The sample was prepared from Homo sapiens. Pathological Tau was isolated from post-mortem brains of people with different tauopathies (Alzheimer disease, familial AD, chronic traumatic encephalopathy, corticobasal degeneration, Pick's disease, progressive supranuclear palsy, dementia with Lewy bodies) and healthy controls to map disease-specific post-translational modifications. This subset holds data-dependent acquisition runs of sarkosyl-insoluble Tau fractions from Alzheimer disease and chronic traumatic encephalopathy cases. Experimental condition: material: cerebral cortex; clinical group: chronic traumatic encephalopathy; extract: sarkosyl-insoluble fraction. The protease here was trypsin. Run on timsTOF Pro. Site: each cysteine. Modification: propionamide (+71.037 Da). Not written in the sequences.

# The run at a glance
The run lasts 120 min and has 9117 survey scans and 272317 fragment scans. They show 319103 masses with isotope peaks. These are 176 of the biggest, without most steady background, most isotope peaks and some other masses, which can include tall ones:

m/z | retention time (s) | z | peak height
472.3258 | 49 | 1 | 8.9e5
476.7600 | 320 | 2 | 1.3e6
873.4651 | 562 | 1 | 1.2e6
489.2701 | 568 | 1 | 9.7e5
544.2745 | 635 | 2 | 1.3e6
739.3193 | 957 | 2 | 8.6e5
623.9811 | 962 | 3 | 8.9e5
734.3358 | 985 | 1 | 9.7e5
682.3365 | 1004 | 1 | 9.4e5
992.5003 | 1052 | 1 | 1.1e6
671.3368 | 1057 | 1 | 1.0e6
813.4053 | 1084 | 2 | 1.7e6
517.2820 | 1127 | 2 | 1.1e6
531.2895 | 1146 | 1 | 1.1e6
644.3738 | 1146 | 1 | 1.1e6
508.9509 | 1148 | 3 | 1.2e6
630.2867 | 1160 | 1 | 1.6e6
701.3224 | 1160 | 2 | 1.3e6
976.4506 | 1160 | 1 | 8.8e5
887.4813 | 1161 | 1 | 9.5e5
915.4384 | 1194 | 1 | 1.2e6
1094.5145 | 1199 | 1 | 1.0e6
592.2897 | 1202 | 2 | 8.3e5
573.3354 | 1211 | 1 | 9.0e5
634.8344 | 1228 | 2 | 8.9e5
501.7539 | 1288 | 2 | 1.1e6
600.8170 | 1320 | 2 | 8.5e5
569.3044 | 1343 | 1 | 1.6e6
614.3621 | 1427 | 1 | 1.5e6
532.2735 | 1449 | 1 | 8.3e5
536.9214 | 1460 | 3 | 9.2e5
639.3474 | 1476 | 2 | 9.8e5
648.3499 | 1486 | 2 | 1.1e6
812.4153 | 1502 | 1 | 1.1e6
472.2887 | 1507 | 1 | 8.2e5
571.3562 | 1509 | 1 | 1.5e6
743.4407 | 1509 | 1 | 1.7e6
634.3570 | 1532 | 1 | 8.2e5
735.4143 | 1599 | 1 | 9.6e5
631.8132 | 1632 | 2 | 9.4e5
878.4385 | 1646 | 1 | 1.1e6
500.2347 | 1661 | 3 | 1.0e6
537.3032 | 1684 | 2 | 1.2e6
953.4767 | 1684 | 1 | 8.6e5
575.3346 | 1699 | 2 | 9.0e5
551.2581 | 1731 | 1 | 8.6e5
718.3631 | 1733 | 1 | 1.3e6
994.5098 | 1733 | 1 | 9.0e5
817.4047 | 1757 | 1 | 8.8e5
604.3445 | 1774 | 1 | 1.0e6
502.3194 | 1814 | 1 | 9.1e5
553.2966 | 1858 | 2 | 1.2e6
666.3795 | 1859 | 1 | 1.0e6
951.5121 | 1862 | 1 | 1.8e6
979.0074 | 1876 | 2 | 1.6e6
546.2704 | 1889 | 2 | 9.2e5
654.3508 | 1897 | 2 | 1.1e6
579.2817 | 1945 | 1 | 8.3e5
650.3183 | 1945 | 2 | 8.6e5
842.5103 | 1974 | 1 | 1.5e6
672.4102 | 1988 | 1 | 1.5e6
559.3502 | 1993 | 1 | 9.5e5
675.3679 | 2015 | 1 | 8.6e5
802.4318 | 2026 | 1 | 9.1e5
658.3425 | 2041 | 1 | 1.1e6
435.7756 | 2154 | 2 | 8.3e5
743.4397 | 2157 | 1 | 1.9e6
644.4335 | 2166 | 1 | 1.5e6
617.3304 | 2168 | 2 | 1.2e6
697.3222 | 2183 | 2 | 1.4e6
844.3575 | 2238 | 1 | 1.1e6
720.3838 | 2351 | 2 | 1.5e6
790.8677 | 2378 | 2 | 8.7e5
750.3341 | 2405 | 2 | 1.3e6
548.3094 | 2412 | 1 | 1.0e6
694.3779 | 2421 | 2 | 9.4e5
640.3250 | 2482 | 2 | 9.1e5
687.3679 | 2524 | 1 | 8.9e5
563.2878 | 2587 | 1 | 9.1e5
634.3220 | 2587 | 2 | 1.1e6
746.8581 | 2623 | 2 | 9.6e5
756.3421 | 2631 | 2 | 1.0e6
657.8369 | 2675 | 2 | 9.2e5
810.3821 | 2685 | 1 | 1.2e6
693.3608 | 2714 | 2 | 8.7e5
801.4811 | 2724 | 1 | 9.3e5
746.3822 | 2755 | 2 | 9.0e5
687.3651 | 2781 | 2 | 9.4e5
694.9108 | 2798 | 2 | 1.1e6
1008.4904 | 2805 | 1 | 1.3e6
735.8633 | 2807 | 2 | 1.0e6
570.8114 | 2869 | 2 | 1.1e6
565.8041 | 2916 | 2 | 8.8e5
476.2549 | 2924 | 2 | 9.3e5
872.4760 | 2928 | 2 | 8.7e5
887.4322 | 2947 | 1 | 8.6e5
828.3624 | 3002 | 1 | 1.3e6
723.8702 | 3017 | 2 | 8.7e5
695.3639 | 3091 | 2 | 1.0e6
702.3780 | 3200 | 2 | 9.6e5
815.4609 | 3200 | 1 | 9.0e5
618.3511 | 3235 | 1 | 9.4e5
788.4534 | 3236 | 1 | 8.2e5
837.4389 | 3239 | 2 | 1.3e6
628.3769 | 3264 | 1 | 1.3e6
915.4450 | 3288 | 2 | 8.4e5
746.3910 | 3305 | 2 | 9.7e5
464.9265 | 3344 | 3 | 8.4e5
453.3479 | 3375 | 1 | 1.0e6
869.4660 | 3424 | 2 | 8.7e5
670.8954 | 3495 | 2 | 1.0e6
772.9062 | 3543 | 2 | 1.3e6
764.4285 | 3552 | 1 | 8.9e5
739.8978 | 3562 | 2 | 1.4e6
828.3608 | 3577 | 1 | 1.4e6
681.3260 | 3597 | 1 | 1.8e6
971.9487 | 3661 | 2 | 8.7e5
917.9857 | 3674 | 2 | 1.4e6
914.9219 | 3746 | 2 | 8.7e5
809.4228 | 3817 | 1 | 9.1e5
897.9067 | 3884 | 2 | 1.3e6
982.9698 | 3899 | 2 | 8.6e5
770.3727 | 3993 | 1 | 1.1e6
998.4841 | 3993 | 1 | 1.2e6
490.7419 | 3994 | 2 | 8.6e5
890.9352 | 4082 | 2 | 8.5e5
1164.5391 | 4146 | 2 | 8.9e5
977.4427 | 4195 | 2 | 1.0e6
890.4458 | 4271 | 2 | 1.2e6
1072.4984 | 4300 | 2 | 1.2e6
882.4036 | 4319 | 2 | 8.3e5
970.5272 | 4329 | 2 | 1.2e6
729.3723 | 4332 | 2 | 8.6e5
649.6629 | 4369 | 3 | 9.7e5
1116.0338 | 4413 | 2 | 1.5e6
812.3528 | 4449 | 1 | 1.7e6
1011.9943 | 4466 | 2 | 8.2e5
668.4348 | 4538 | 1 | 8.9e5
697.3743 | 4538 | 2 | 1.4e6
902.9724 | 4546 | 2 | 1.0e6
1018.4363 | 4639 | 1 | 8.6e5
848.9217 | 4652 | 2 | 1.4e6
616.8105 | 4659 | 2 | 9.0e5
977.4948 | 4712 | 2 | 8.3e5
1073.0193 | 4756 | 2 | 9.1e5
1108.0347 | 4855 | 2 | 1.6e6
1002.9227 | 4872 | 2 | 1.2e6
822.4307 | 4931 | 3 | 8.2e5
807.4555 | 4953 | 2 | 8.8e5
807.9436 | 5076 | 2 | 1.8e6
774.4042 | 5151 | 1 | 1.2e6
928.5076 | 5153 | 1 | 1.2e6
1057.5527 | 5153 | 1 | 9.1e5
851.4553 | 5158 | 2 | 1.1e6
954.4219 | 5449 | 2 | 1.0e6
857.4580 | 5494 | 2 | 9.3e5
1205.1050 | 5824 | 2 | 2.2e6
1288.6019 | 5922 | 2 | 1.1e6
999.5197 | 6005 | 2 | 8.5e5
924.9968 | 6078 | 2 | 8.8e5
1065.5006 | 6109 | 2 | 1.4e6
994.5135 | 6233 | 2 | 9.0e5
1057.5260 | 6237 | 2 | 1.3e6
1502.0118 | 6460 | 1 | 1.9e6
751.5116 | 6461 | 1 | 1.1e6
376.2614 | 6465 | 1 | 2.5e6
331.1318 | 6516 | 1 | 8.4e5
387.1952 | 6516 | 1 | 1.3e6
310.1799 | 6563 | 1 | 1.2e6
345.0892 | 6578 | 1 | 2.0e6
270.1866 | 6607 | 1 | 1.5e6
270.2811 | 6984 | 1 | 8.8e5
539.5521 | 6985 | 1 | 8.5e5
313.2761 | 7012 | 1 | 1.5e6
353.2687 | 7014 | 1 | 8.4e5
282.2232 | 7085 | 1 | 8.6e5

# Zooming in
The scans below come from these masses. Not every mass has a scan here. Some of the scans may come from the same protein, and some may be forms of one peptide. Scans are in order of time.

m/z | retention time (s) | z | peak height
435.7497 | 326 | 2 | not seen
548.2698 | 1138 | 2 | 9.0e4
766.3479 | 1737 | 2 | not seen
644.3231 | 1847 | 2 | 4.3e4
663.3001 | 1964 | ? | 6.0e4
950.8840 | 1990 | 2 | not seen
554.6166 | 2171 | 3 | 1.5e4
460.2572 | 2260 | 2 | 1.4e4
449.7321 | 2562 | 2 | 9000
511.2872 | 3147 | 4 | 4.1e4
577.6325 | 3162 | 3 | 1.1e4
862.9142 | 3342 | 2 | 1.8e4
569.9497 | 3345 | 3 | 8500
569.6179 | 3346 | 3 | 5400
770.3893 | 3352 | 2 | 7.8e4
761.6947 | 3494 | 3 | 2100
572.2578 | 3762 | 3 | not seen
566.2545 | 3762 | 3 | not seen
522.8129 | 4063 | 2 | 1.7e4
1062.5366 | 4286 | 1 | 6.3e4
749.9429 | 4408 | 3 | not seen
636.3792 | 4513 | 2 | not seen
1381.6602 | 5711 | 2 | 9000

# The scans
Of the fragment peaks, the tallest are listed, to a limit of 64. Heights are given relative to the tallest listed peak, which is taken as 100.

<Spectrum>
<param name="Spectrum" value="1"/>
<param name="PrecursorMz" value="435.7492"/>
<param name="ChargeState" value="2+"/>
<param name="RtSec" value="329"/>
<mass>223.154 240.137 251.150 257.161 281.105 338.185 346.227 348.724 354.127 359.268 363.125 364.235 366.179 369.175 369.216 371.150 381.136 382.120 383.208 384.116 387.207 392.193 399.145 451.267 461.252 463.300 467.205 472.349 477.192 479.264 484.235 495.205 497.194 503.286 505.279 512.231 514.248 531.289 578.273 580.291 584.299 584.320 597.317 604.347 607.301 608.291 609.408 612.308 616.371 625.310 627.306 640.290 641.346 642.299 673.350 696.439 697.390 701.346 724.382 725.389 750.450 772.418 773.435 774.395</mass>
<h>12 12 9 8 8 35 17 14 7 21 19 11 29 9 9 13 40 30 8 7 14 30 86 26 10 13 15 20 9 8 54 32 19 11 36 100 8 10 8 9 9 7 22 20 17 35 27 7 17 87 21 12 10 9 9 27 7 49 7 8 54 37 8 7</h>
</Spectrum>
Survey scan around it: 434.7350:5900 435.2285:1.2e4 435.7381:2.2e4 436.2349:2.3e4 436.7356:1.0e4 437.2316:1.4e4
Candidate: CSHLLVK
Conf.: 99%
Interpreted peaks: {"338.185": "internal-SHL", "348.724": "y6(2+)", "359.268": "y3", "364.235": "internal-HLL", "371.150": "a3", "381.136": "b3-H2O", "399.145": "b3", "451.267": "internal-SHLL", "463.300": "internal-HLLV", "472.349": "y4", "484.235": "a4", "512.231": "b4", "597.317": "a5", "607.301": "b5-H2O", "609.408": "y5", "625.310": "b5", "696.439": "y6", "724.382": "b6"}

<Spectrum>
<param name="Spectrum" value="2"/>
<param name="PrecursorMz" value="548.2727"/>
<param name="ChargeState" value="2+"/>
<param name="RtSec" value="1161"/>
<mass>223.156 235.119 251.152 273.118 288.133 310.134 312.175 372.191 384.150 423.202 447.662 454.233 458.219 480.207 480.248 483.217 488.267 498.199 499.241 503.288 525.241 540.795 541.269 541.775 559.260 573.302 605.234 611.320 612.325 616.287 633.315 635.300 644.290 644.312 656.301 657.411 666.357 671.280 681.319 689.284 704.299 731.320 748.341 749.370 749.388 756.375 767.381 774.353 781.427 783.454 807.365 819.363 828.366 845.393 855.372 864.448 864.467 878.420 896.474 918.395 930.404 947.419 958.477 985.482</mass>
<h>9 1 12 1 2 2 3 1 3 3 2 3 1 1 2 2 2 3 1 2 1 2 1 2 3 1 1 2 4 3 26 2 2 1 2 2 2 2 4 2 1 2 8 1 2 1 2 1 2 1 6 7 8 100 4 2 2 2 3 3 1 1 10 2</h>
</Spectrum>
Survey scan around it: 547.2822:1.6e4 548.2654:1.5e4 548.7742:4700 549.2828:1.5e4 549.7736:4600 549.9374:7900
Candidate: HLPDGNICR
Conf.: 99%
Interpreted peaks: {"223.156": "a2", "251.152": "b2", "384.150": "internal-PDGN", "423.202": "y7(2+)", "559.260": "y4-NH3", "616.287": "b6-H2O", "633.315": "y5", "671.280": "internal-PDGNIC", "731.320": "y6-NH3", "748.341": "y6", "828.366": "y7-NH3", "845.393": "y7", "958.477": "y8"}

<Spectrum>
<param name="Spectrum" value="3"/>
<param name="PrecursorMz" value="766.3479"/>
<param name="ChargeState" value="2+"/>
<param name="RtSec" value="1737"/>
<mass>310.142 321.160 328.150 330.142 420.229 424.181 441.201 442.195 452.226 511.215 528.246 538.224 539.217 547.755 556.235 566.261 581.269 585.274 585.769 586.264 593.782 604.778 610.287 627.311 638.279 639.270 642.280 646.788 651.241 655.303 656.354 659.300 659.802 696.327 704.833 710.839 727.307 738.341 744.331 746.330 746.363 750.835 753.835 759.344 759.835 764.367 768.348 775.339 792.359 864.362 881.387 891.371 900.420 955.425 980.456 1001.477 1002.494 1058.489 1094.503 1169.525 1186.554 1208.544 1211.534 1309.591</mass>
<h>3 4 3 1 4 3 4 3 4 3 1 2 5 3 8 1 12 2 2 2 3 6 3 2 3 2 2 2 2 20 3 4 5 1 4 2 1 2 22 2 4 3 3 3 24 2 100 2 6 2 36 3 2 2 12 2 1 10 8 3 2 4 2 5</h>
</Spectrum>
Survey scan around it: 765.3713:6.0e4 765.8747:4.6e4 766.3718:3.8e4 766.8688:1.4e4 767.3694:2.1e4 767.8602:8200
Candidate: DVMQGTDEHVVCK
Conf.: 90%
Interpreted peaks: {"321.160": "y2", "420.229": "y3", "442.195": "y7-NH3(2+)", "585.274": "y10-NH3(2+)", "593.782": "y10(2+)", "656.354": "y5", "659.300": "y11(2+)", "659.802": "y11(2+) isotope", "900.420": "y7", "1001.477": "y8", "1058.489": "y9", "1169.525": "y10-NH3", "1186.554": "y10", "1211.534": "b11"}

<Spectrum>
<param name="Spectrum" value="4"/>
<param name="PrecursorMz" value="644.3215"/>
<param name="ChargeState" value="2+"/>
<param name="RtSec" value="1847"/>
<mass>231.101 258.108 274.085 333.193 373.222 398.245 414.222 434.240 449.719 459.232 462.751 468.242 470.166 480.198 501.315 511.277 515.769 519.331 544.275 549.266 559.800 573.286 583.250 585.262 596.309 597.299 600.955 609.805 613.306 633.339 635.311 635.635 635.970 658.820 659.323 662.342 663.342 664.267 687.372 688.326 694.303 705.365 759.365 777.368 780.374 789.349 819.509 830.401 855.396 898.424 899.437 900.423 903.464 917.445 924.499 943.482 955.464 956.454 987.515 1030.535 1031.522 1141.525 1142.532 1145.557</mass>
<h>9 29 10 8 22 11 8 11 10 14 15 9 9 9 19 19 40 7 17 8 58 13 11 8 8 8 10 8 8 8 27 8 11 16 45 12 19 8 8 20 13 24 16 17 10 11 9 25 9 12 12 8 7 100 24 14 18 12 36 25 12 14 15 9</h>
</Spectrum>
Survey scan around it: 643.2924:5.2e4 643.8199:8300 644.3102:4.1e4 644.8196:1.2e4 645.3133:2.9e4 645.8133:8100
Candidate: AADLPDRDTWK
Conf.: 99%
Interpreted peaks: {"258.108": "b3", "333.193": "y2", "434.240": "y3", "459.232": "y7(2+)", "468.242": "b5", "515.769": "y8(2+)", "549.266": "y4", "573.286": "y9(2+)", "585.262": "internal-PDRDT", "635.311": "parent-H2O(2+)", "705.365": "y5", "899.437": "y7-H2O", "900.423": "y7-NH3", "917.445": "y7", "1030.535": "y8", "1141.525": "b10", "1142.532": "b10 isotope", "1145.557": "y9"}

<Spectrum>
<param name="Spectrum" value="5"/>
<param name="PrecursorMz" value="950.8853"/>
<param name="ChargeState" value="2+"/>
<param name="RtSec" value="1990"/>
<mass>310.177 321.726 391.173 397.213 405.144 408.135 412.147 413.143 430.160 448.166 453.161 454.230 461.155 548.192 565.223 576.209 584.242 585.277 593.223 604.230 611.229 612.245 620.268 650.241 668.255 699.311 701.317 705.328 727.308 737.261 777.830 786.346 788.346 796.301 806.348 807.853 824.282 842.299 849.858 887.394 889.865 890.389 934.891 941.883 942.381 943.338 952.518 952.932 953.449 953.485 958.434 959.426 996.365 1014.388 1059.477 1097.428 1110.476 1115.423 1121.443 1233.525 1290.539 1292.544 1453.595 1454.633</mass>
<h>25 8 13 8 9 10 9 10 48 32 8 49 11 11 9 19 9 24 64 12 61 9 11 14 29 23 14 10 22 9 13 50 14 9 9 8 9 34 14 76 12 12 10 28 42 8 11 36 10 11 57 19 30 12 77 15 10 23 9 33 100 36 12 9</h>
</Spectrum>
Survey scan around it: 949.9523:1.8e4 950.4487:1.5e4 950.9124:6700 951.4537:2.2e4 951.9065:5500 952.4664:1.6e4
Candidate: SDSGTYGCTATSNMGSYK
Conf.: 99%
Interpreted peaks: {"310.177": "y2", "397.213": "y3", "430.160": "b5-H2O", "448.166": "b5", "454.230": "y4", "585.277": "y5", "593.223": "b6-H2O", "611.229": "b6", "650.241": "b7-H2O", "668.255": "b7", "699.311": "y6", "727.308": "y13(2+)", "777.830": "y14(2+)", "786.346": "y7", "806.348": "y15(2+)", "824.282": "b8-H2O", "842.299": "b8", "849.858": "y16(2+)", "887.394": "y8", "941.883": "parent-H2O(2+)", "942.381": "parent-NH3(2+)", "943.338": "b9", "958.434": "y9", "996.365": "b10-H2O", "1014.388": "b10", "1059.477": "y10", "1097.428": "b11-H2O", "1115.423": "b11", "1233.525": "y11", "1290.539": "y12", "1453.595": "y13"}

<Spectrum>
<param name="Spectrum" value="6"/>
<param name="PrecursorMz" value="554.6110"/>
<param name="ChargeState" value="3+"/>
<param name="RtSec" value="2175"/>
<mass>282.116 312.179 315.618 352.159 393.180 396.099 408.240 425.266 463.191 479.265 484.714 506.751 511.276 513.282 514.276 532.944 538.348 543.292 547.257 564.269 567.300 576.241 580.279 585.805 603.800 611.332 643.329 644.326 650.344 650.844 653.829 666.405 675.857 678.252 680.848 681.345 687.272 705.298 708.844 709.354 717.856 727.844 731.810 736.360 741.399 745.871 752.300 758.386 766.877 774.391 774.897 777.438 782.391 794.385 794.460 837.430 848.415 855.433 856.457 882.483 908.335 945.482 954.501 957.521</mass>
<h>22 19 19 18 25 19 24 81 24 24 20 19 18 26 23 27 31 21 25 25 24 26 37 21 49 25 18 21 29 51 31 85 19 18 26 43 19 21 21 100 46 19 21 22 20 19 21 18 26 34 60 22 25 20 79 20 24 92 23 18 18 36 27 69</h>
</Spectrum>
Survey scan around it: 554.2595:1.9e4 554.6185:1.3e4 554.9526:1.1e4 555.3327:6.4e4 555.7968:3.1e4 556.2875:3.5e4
Candidate: TAECTQYQQILHR
Conf.: 99%
Interpreted peaks: {"312.179": "y2", "393.180": "internal-TQY", "408.240": "y3-NH3", "425.266": "y3", "479.265": "y7(2+)", "538.348": "y4", "543.292": "y8(2+)", "666.405": "y5", "680.848": "y10(2+)", "687.272": "b6-H2O", "705.298": "b6", "736.360": "y11-H2O(2+)", "777.438": "y6-NH3", "794.460": "y6", "957.521": "y7"}

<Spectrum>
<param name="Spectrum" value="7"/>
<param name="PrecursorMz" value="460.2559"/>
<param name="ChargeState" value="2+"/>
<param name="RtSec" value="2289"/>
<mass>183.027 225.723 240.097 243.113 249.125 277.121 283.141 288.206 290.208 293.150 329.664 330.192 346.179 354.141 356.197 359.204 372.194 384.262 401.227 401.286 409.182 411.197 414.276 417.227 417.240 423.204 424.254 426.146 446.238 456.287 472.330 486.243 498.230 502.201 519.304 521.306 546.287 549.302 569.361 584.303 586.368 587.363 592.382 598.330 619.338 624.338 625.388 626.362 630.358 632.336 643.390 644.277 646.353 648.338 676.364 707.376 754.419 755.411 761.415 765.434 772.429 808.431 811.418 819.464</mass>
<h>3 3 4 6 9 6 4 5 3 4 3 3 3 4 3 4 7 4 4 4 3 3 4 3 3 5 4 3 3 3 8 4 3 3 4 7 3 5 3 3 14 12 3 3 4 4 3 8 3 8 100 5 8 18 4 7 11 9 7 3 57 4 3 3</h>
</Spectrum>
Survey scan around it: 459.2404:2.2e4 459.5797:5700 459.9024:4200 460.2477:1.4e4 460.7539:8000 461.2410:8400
Candidate: FEGNALLR
Conf.: 99%
Interpreted peaks: {"249.125": "a2", "277.121": "b2", "288.206": "y2", "384.262": "y3-NH3", "401.286": "y3", "472.330": "y4", "502.201": "b5-NH3", "586.368": "y5", "626.362": "y6-NH3", "643.390": "y6", "754.419": "y7-H2O", "755.411": "y7-NH3", "772.429": "y7"}

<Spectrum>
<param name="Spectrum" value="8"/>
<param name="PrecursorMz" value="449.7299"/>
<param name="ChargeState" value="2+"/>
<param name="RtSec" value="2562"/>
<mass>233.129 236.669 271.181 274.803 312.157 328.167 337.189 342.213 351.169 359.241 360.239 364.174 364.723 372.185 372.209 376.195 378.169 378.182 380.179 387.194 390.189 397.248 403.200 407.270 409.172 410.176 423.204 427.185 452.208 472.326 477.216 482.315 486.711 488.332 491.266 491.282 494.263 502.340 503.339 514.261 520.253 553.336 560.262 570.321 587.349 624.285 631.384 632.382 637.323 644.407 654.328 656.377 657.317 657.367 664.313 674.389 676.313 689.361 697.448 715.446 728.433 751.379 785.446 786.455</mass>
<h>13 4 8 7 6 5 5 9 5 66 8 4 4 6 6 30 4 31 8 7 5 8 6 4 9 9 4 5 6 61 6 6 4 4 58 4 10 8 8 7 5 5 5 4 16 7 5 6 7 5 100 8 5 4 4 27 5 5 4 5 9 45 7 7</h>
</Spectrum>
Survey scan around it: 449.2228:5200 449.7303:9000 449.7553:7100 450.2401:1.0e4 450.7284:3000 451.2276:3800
Candidate: FPYLCGK
Conf.: 99%
Interpreted peaks: {"376.195": "y6(2+)", "378.182": "y3", "491.266": "y4", "654.328": "y5", "751.379": "y6"}

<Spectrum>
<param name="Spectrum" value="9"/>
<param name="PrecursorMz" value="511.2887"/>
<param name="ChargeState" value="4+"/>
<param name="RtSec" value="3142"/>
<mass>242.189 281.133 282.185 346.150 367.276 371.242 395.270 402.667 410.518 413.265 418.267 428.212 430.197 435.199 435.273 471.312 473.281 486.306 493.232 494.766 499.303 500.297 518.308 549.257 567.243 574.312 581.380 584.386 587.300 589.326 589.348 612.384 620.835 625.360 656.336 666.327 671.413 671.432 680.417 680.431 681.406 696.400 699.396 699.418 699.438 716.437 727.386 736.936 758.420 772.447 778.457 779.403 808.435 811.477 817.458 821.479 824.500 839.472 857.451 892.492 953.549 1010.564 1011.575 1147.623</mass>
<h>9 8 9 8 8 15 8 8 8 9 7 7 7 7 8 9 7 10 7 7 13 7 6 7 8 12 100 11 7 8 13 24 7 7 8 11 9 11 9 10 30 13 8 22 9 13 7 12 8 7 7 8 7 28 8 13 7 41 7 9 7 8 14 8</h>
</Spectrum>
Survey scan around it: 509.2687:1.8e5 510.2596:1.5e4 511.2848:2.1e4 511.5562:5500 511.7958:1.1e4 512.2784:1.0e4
Candidate: VQCPALIVHGEKDPLVPR
Conf.: 99%
Interpreted peaks: {"371.242": "y3", "430.197": "internal-GEKD", "574.312": "y10(2+)", "581.380": "y5", "666.327": "b6-NH3", "696.400": "y6", "736.936": "y13(2+)", "772.447": "y14(2+)", "779.403": "b7-NH3", "824.500": "y7", "953.549": "y8", "1010.564": "y9", "1147.623": "y10"}

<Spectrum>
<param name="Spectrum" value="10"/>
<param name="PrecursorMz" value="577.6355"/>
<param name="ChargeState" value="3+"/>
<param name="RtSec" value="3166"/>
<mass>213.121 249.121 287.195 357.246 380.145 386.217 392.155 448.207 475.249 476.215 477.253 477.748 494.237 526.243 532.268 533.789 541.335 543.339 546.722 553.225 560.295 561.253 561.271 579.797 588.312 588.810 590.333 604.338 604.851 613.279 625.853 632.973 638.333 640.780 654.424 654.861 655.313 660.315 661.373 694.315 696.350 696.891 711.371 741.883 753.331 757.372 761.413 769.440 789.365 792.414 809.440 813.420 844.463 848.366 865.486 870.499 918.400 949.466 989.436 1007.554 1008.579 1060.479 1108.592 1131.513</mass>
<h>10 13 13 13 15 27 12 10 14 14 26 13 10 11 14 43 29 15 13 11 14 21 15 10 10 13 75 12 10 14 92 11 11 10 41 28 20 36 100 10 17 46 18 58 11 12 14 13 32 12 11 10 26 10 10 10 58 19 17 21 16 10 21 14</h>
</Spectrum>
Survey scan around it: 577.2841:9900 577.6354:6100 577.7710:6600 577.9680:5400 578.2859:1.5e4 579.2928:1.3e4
Candidate: FTCTVTHTDLPSPLK
Conf.: 99%
Interpreted peaks: {"249.121": "b2", "357.246": "y3", "541.335": "y5", "604.338": "y11(2+)", "654.424": "y6", "654.861": "y12(2+)", "741.883": "y13(2+)", "769.440": "y7", "792.414": "y14(2+)", "870.499": "y8", "1007.554": "y9", "1108.592": "y10"}

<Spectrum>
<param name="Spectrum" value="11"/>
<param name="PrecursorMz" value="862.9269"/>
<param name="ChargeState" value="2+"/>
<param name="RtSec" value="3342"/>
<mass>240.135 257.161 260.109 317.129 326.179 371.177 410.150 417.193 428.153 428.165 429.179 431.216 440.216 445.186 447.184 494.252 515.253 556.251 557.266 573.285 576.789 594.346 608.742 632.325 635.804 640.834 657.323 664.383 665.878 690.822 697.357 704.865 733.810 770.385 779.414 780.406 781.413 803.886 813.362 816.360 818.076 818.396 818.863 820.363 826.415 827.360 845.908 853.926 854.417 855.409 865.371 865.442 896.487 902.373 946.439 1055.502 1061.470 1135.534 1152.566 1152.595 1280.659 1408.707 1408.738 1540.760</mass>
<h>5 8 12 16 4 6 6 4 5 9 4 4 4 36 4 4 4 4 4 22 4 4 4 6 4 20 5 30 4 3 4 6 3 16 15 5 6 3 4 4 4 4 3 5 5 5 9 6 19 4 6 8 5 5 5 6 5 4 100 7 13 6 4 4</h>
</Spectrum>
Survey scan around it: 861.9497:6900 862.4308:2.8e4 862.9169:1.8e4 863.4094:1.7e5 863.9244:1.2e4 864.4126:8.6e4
Candidate: GQMQKPFEDASFALR
Conf.: 99%
Interpreted peaks: {"257.161": "internal-QK", "317.129": "b3", "417.193": "a4", "428.165": "b4-NH3", "445.186": "b4", "556.251": "b5-NH3", "573.285": "b5", "576.789": "y10(2+)", "632.325": "y11-NH3(2+)", "640.834": "y11(2+)", "664.383": "y6", "704.865": "y12(2+)", "770.385": "y13(2+)", "779.414": "y7", "853.926": "parent-H2O(2+)", "854.417": "parent-NH3(2+)", "946.439": "b8", "1055.502": "y9", "1061.470": "b9", "1135.534": "y10-NH3", "1152.566": "y10", "1280.659": "y11", "1408.707": "y12"}

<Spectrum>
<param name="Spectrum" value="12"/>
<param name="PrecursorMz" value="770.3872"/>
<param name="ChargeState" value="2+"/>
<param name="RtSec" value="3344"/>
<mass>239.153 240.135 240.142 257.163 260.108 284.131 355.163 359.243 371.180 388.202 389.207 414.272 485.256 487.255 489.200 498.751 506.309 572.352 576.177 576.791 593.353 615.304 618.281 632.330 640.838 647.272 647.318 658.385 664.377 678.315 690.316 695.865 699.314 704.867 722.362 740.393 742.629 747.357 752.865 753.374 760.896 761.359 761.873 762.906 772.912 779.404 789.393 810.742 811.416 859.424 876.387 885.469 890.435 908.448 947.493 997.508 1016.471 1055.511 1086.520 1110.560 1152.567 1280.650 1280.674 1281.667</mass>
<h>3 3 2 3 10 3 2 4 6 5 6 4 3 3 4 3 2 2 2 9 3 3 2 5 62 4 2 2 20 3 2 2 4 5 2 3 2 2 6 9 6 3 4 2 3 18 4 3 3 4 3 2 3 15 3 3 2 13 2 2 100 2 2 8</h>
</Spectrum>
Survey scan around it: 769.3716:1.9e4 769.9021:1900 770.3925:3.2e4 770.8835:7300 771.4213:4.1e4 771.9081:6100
Against scan 11, the neutral mass is about 185.08 Da lighter. The peaks in common include that scan's y6, y7, y9, y10, y10(2+), y11, y11(2+) and y12(2+). Shifted by that mass: scan 11's b4 to 260.108 (b2 here), b5 to 388.202 (b3 here), b8 to 761.359 (b6 here), b9 to 876.387 (b7 here).
Candidate: MQKPFEDASFALR
Conf.: 99%
Interpreted peaks: {"257.163": "internal-QK", "260.108": "b2", "359.243": "y3", "371.180": "b3-NH3", "388.202": "b3", "485.256": "b4", "489.200": "internal-PFED", "506.309": "y4", "576.791": "y10(2+)", "615.304": "b5-NH3", "618.281": "b11-NH3(2+)", "632.330": "b5", "640.838": "y11(2+)", "647.272": "internal-PFEDAS", "664.377": "y6", "695.865": "y12-H2O(2+)", "704.867": "y12(2+)", "761.359": "b6", "761.873": "parent-NH3(2+)", "779.404": "y7", "876.387": "b7", "890.435": "y8-H2O", "908.448": "y8", "1055.511": "y9", "1152.567": "y10", "1280.674": "y11"}

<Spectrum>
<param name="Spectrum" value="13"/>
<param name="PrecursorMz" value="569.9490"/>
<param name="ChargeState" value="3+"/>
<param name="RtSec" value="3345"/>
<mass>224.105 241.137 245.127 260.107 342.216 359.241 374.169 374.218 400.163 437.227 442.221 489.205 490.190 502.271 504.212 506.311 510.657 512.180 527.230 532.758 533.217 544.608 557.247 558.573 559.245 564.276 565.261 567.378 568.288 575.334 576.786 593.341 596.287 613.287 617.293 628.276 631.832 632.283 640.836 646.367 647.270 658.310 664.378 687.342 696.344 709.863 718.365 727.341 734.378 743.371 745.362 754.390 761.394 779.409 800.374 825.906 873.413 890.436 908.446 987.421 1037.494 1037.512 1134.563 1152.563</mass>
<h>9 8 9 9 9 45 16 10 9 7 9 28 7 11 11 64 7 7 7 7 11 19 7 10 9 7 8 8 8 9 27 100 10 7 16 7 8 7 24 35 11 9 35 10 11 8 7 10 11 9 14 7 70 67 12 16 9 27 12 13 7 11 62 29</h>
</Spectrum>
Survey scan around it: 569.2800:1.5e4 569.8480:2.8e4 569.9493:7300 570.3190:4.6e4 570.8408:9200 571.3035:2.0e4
Against scan 11, the neutral mass is about 17.01 Da lighter. Recurring here: that scan's y6, y7, y10, y10(2+) and y11(2+). Moved by the same mass, divided by the ion's charge: scan 11's y12(2+) to 696.344.
Candidate: GQMQ(-17.03)KPFEDASFALR
Conf.: 55%
Close rivals: GQ(-17.03)MQKPFEDASFALR (20%)
These differ only in where the modification sits.
Interpreted peaks for the first candidate: {"245.127": "internal-PF", "260.107": "internal-QM", "342.216": "y3-NH3", "359.241": "y3", "374.169": "internal-PFE", "506.311": "y4", "564.276": "parent-NH3(3+)", "575.334": "y5-H2O", "576.786": "y10(2+)", "593.341": "y5", "631.832": "y11-H2O(2+)", "640.836": "y11(2+)", "646.367": "y6-H2O", "647.270": "internal-PFEDAS", "664.378": "y6", "687.342": "y12-H2O(2+)", "696.344": "y12(2+)", "761.394": "y7-H2O", "779.409": "y7", "800.374": "b7", "825.906": "y14(2+)", "890.436": "y8-H2O", "908.446": "y8", "1037.512": "y9-H2O", "1134.563": "y10-H2O", "1152.563": "y10"}

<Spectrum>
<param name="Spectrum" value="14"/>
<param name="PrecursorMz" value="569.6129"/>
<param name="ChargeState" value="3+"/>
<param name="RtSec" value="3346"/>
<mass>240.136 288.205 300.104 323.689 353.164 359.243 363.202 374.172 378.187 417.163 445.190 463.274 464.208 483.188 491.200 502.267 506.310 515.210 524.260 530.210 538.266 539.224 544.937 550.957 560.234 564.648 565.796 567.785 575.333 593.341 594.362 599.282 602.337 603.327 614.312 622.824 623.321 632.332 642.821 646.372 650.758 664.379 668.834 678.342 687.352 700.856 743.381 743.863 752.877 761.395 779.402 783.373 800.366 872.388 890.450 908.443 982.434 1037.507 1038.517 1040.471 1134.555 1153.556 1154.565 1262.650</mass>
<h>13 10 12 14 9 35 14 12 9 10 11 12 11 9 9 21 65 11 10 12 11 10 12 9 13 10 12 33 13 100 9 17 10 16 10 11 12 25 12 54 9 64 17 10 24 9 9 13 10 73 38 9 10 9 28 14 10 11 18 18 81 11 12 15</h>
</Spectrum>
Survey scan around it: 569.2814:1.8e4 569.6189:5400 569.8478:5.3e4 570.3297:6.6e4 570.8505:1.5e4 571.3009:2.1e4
Candidate: no reliable match

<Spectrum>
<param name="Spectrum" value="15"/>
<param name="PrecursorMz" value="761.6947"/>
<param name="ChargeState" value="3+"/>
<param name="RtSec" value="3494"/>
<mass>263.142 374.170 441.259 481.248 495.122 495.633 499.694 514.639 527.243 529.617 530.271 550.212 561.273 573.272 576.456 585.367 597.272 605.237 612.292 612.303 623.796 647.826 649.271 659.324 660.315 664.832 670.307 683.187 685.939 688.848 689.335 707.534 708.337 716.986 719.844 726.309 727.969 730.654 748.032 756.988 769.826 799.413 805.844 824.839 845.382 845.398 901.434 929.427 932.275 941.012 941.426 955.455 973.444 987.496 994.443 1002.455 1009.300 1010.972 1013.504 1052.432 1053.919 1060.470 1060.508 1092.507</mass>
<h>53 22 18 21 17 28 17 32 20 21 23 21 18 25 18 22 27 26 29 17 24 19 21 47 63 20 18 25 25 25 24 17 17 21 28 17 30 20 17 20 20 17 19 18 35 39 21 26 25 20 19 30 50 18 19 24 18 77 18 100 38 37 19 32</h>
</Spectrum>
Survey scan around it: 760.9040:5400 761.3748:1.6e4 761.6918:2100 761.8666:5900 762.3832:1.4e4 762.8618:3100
Candidate: VYYFNHITNASQWERPSGN
Conf.: 99%
Interpreted peaks: {"263.142": "b2", "374.170": "y4", "530.271": "y5", "573.272": "b4", "612.292": "b10(2+)", "659.324": "y6", "719.844": "b12(2+)", "845.382": "y7", "929.427": "y16(2+)", "955.455": "b15(2+)", "973.444": "y8", "1002.455": "y17-NH3(2+)", "1010.972": "y17(2+)", "1060.470": "y9", "1092.507": "y18(2+)"}

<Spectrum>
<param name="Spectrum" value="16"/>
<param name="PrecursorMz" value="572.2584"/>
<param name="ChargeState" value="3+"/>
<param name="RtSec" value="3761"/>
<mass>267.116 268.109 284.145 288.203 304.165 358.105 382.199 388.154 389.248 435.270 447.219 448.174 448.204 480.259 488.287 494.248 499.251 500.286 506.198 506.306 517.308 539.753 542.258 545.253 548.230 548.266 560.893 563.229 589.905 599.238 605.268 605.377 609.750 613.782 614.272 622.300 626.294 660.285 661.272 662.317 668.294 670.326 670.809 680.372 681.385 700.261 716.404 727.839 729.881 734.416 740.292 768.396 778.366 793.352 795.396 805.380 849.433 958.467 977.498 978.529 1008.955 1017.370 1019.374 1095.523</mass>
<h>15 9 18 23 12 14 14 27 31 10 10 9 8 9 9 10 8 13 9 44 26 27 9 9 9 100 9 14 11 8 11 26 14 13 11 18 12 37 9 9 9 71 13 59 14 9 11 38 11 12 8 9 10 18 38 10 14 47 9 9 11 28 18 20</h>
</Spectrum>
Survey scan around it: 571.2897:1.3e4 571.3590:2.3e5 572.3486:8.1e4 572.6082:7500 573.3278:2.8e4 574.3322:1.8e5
Candidate: EMDPFHYDYQTLR
Conf.: 99%
Interpreted peaks: {"288.203": "y2", "358.105": "b3-H2O", "389.248": "y3", "447.219": "y10(3+)", "500.286": "y4-NH3", "517.308": "y4", "539.753": "y8-NH3(2+)", "545.253": "internal-PFHY", "548.266": "y8(2+)", "563.229": "internal-FHYD", "670.326": "y10(2+)", "680.372": "y5", "727.839": "y11(2+)", "778.366": "y6-NH3", "793.352": "y12(2+)", "795.396": "y6", "958.467": "y7", "1017.370": "b8-H2O", "1095.523": "y8"}

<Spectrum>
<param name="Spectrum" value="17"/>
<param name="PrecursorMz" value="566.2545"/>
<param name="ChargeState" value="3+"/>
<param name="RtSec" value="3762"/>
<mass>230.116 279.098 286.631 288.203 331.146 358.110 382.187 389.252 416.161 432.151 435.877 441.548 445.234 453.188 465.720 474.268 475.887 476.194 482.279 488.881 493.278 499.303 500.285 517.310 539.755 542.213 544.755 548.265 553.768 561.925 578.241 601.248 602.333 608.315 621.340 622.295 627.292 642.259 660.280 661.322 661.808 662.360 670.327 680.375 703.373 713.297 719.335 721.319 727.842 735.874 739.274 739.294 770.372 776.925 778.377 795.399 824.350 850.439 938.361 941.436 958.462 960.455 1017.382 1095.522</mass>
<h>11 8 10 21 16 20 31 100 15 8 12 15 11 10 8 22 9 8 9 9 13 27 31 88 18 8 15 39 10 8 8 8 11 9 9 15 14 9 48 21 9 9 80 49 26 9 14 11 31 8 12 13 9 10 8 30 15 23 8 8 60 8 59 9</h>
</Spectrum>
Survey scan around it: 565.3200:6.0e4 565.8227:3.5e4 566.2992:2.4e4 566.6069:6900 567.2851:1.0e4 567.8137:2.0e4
Against scan 16, the neutral mass is about 18.01 Da lighter. Shared peaks include scan 16's y4, y5, y6, y7, y8, y8(2+), y10(2+) and y11(2+).
Candidate: (-18.01)-EMDPFHYDYQTLR
Conf.: 75%
Interpreted peaks: {"230.116": "internal-QT", "279.098": "internal-YD", "288.203": "y2", "358.110": "b3", "382.187": "internal-PFH", "389.252": "y3", "416.161": "internal-HYD", "499.303": "y4-H2O", "500.285": "y4-NH3", "517.310": "y4", "539.755": "y8-NH3(2+)", "548.265": "y8(2+)", "660.280": "internal-PFHYD", "661.322": "y10-H2O(2+)", "661.808": "y10-NH3(2+)", "662.360": "y5-H2O", "670.327": "y10(2+)", "680.375": "y5", "719.335": "y11-NH3(2+)", "727.842": "y11(2+)", "739.294": "b6", "778.377": "y6-NH3", "795.399": "y6", "941.436": "y7-NH3", "958.462": "y7", "1017.382": "b8", "1095.522": "y8"}

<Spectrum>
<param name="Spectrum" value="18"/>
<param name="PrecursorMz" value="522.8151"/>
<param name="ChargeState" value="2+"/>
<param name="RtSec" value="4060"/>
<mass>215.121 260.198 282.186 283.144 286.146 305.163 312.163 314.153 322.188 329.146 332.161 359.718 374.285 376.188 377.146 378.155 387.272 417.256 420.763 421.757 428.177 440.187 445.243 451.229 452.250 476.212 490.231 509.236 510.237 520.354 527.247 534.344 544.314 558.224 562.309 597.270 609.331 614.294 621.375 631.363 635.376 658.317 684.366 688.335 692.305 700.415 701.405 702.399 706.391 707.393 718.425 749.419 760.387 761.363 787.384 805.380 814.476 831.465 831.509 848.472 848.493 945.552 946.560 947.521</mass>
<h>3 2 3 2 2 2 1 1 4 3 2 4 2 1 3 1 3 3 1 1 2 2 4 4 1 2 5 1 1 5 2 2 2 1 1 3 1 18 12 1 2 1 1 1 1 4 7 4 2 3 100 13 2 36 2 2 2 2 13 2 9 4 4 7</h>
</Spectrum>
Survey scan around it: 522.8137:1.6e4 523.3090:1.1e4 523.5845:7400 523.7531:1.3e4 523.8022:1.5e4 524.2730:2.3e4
Candidate: VNIPSFIVR
Conf.: 99%
Interpreted peaks: {"314.153": "internal-PSF-H2O", "332.161": "internal-PSF", "359.718": "y6(2+)", "387.272": "y3", "445.243": "internal-IPSF", "534.344": "y4", "544.314": "internal-PSFIV", "621.375": "y5", "700.415": "y6-H2O", "701.405": "y6-NH3", "718.425": "y6", "814.476": "y7-NH3", "831.509": "y7", "945.552": "y8", "946.560": "y8 isotope"}

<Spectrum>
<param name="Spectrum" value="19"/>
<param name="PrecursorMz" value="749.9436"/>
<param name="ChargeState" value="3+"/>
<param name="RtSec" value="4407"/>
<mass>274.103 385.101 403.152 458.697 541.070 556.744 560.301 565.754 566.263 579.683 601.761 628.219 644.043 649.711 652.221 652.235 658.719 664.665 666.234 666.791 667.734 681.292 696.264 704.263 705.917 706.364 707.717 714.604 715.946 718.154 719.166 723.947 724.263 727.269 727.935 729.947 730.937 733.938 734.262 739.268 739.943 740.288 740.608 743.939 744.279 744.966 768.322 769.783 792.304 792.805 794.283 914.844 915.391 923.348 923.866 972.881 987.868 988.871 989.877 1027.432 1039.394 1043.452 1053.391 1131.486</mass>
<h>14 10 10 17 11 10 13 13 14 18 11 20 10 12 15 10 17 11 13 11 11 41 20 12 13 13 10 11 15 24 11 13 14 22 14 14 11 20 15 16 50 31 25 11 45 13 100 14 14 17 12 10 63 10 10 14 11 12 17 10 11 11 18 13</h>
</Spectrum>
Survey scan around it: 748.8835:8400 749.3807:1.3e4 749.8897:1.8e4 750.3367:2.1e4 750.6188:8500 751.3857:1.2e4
Candidate: SGEEDFESLASQFSDCSSAK with an iron(III) ion in place of three protons (+52.911 Da) (unlocalised)
Conf.: 40%
Interpreted peaks: {"274.103": "b3", "403.152": "b4", "556.744": "y10-H2O(2+)", "566.263": "y5", "681.292": "y6", "743.939": "parent-H2O(3+)", "744.279": "parent-NH3(3+)", "768.322": "y7", "792.304": "y14(2+)", "792.805": "y14(2+) isotope", "915.391": "y8", "923.348": "y16(2+)", "987.868": "y17(2+)", "1043.452": "y9"}

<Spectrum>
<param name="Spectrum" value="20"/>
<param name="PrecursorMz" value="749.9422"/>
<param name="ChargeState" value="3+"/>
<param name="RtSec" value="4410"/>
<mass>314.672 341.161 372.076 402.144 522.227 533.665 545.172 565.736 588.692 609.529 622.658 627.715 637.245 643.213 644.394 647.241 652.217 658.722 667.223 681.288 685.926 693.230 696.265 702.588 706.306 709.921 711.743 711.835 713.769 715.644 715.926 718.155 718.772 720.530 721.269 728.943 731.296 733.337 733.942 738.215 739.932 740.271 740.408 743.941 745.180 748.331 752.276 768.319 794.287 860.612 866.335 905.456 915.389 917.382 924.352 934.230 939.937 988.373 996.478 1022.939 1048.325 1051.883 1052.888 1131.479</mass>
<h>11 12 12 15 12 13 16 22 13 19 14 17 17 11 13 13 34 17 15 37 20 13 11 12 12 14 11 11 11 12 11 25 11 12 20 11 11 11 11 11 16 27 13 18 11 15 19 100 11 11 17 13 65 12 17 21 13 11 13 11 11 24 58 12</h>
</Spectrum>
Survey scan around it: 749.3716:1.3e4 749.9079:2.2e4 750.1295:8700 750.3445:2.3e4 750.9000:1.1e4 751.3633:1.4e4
Candidate: SGEEDFESLASQFSDCSSAK and an iron(III) ion in place of three protons (+52.911 Da), position not fixed by the fragments
Conf.: 40%
Interpreted peaks: {"522.227": "y9(2+)", "681.288": "y6", "718.155": "b6", "743.941": "parent-H2O(3+)", "768.319": "y7", "915.389": "y8", "934.230": "b8"}

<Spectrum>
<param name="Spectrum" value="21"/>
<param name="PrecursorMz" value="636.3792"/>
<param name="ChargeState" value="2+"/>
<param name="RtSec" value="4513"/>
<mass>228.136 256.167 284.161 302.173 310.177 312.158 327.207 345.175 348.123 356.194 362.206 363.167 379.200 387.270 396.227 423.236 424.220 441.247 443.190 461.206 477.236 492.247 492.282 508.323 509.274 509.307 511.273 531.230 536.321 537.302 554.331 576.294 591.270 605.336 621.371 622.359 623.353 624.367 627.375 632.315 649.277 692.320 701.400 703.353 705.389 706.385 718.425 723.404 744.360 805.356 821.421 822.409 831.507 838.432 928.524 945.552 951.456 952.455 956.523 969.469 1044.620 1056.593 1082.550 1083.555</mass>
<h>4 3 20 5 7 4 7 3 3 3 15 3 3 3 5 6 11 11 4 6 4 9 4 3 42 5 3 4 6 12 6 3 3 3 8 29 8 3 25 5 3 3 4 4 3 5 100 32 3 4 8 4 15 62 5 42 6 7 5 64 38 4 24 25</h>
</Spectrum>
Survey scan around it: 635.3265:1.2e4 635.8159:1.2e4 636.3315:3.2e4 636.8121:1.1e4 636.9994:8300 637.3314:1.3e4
Against scan 18, this peptide measures about 227.13 Da heavier. Shared peaks include scan 18's y3, y5, y6, y7 and y8.
Candidate: QVVNIPSFIVR
Conf.: 99%
Interpreted peaks: {"228.136": "b2", "310.177": "b3-NH3", "327.207": "b3", "387.270": "y3", "423.236": "b4-H2O", "424.220": "b4-NH3", "441.247": "b4", "536.321": "b5-H2O", "537.302": "b5-NH3", "554.331": "b5", "621.371": "y5", "627.375": "parent-H2O(2+)", "701.400": "y6-NH3", "718.425": "y6", "831.507": "y7", "928.524": "y8-NH3", "945.552": "y8", "1044.620": "y9"}
Probable second peptide in the scan: STLMDTLFNTK [z=2] - b3 302.173, y3 362.206, y4 509.274, y5 622.359, y6 723.404, y7 838.432, y8 969.469, y9 1082.550

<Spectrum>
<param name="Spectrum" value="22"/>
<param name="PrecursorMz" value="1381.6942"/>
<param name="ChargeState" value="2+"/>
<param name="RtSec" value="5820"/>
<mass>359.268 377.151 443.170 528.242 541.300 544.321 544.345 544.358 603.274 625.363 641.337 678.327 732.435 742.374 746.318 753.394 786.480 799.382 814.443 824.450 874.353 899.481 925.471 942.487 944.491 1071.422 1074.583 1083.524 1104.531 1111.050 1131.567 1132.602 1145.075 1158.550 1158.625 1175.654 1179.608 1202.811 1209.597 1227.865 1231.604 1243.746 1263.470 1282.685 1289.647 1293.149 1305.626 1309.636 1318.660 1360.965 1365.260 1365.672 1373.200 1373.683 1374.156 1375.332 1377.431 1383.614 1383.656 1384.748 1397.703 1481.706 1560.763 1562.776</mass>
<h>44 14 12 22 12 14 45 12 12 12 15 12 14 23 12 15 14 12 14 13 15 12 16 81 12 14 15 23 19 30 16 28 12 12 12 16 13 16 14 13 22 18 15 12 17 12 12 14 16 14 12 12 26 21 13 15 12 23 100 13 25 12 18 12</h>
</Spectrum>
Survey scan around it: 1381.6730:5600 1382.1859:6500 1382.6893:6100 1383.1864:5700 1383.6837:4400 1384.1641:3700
Candidate: TVTLQGNLDPCALYASEEEIGQLVK
Conf.: 90%
Interpreted peaks: {"359.268": "y3", "544.345": "y5", "786.480": "y7", "925.471": "b9-NH3", "942.487": "b9", "1131.567": "y10", "1365.672": "y12", "1373.200": "parent-NH3(2+)", "1397.703": "b13", "1560.763": "b14"}

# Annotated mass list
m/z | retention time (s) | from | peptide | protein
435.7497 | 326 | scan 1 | CSHLLVK | PIN1
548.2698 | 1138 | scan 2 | HLPDGNICR | BPHL
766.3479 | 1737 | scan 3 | DVMQGTDEHVVCK | IGHM
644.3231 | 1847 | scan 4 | AADLPDRDTWK | SLC6A1
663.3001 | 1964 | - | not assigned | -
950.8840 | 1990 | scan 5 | SDSGTYGCTATSNMGSYK | CADM3
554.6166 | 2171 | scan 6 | TAECTQYQQILHR | SS18L1
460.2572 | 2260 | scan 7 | FEGNALLR | RPS9
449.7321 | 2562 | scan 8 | FPYLCGK | SLC6A1
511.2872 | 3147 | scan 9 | VQCPALIVHGEKDPLVPR | BPHL
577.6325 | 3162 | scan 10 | FTCTVTHTDLPSPLK | IGHM (or a close relative)
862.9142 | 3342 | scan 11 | GQMQKPFEDASFALR | PIN1
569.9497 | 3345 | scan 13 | GQMQ(-17.03)KPFEDASFALR (uncertain) | PIN1, if the peptide is right
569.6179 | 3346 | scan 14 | not assigned | -
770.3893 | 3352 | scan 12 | MQKPFEDASFALR | PIN1
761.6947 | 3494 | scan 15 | VYYFNHITNASQWERPSGN | PIN1
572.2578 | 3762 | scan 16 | EMDPFHYDYQTLR | FXYD6
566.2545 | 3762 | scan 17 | (-18.01)-EMDPFHYDYQTLR (uncertain) | FXYD6, if the peptide is right
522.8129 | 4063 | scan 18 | VNIPSFIVR | RPS9
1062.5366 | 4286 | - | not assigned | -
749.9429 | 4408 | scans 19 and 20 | SGEEDFESLASQFSDCSSAK with an iron(III) ion in place of three protons (+52.911 Da); the site is not settled (only a guess) | PIN1, if the peptide is right
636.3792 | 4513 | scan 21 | QVVNIPSFIVR | RPS9
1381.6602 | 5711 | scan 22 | TVTLQGNLDPCALYASEEEIGQLVK | UROD

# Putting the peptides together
- Scans 1, 11, 12 and 15: 4 peptides of Peptidyl-prolyl cis-trans isomerase NIMA-interacting 1 (PIN1, Q13526). These scans cover residues 22-40, 57-63 and 128-142 of its 163 residues. Scans 13, 19 and 20 may belong here too.
- Scans 2 and 9: 2 peptides of Serine hydrolase BPHL (BPHL, Q86WA6). These scans cover residues 218-226 and 232-249 of its 291 residues.
- Scans 3 and 10: 2 peptides of Immunoglobulin heavy constant mu (IGHM, P01871). These scans cover residues 77-89 and 301-315 of its 474 residues. 1 of the peptides could also come from a close relative.
- Scans 4 and 8: 2 peptides of Sodium- and chloride-dependent GABA transporter 1 (SLC6A1, P30531). These scans cover residues 38-48 and 70-76 of its 599 residues.
- Scans 7, 18 and 21: 3 peptides of Small ribosomal subunit protein uS4 (RPS9, P46781). These scans cover residues 72-79 and 140-150 of its 194 residues.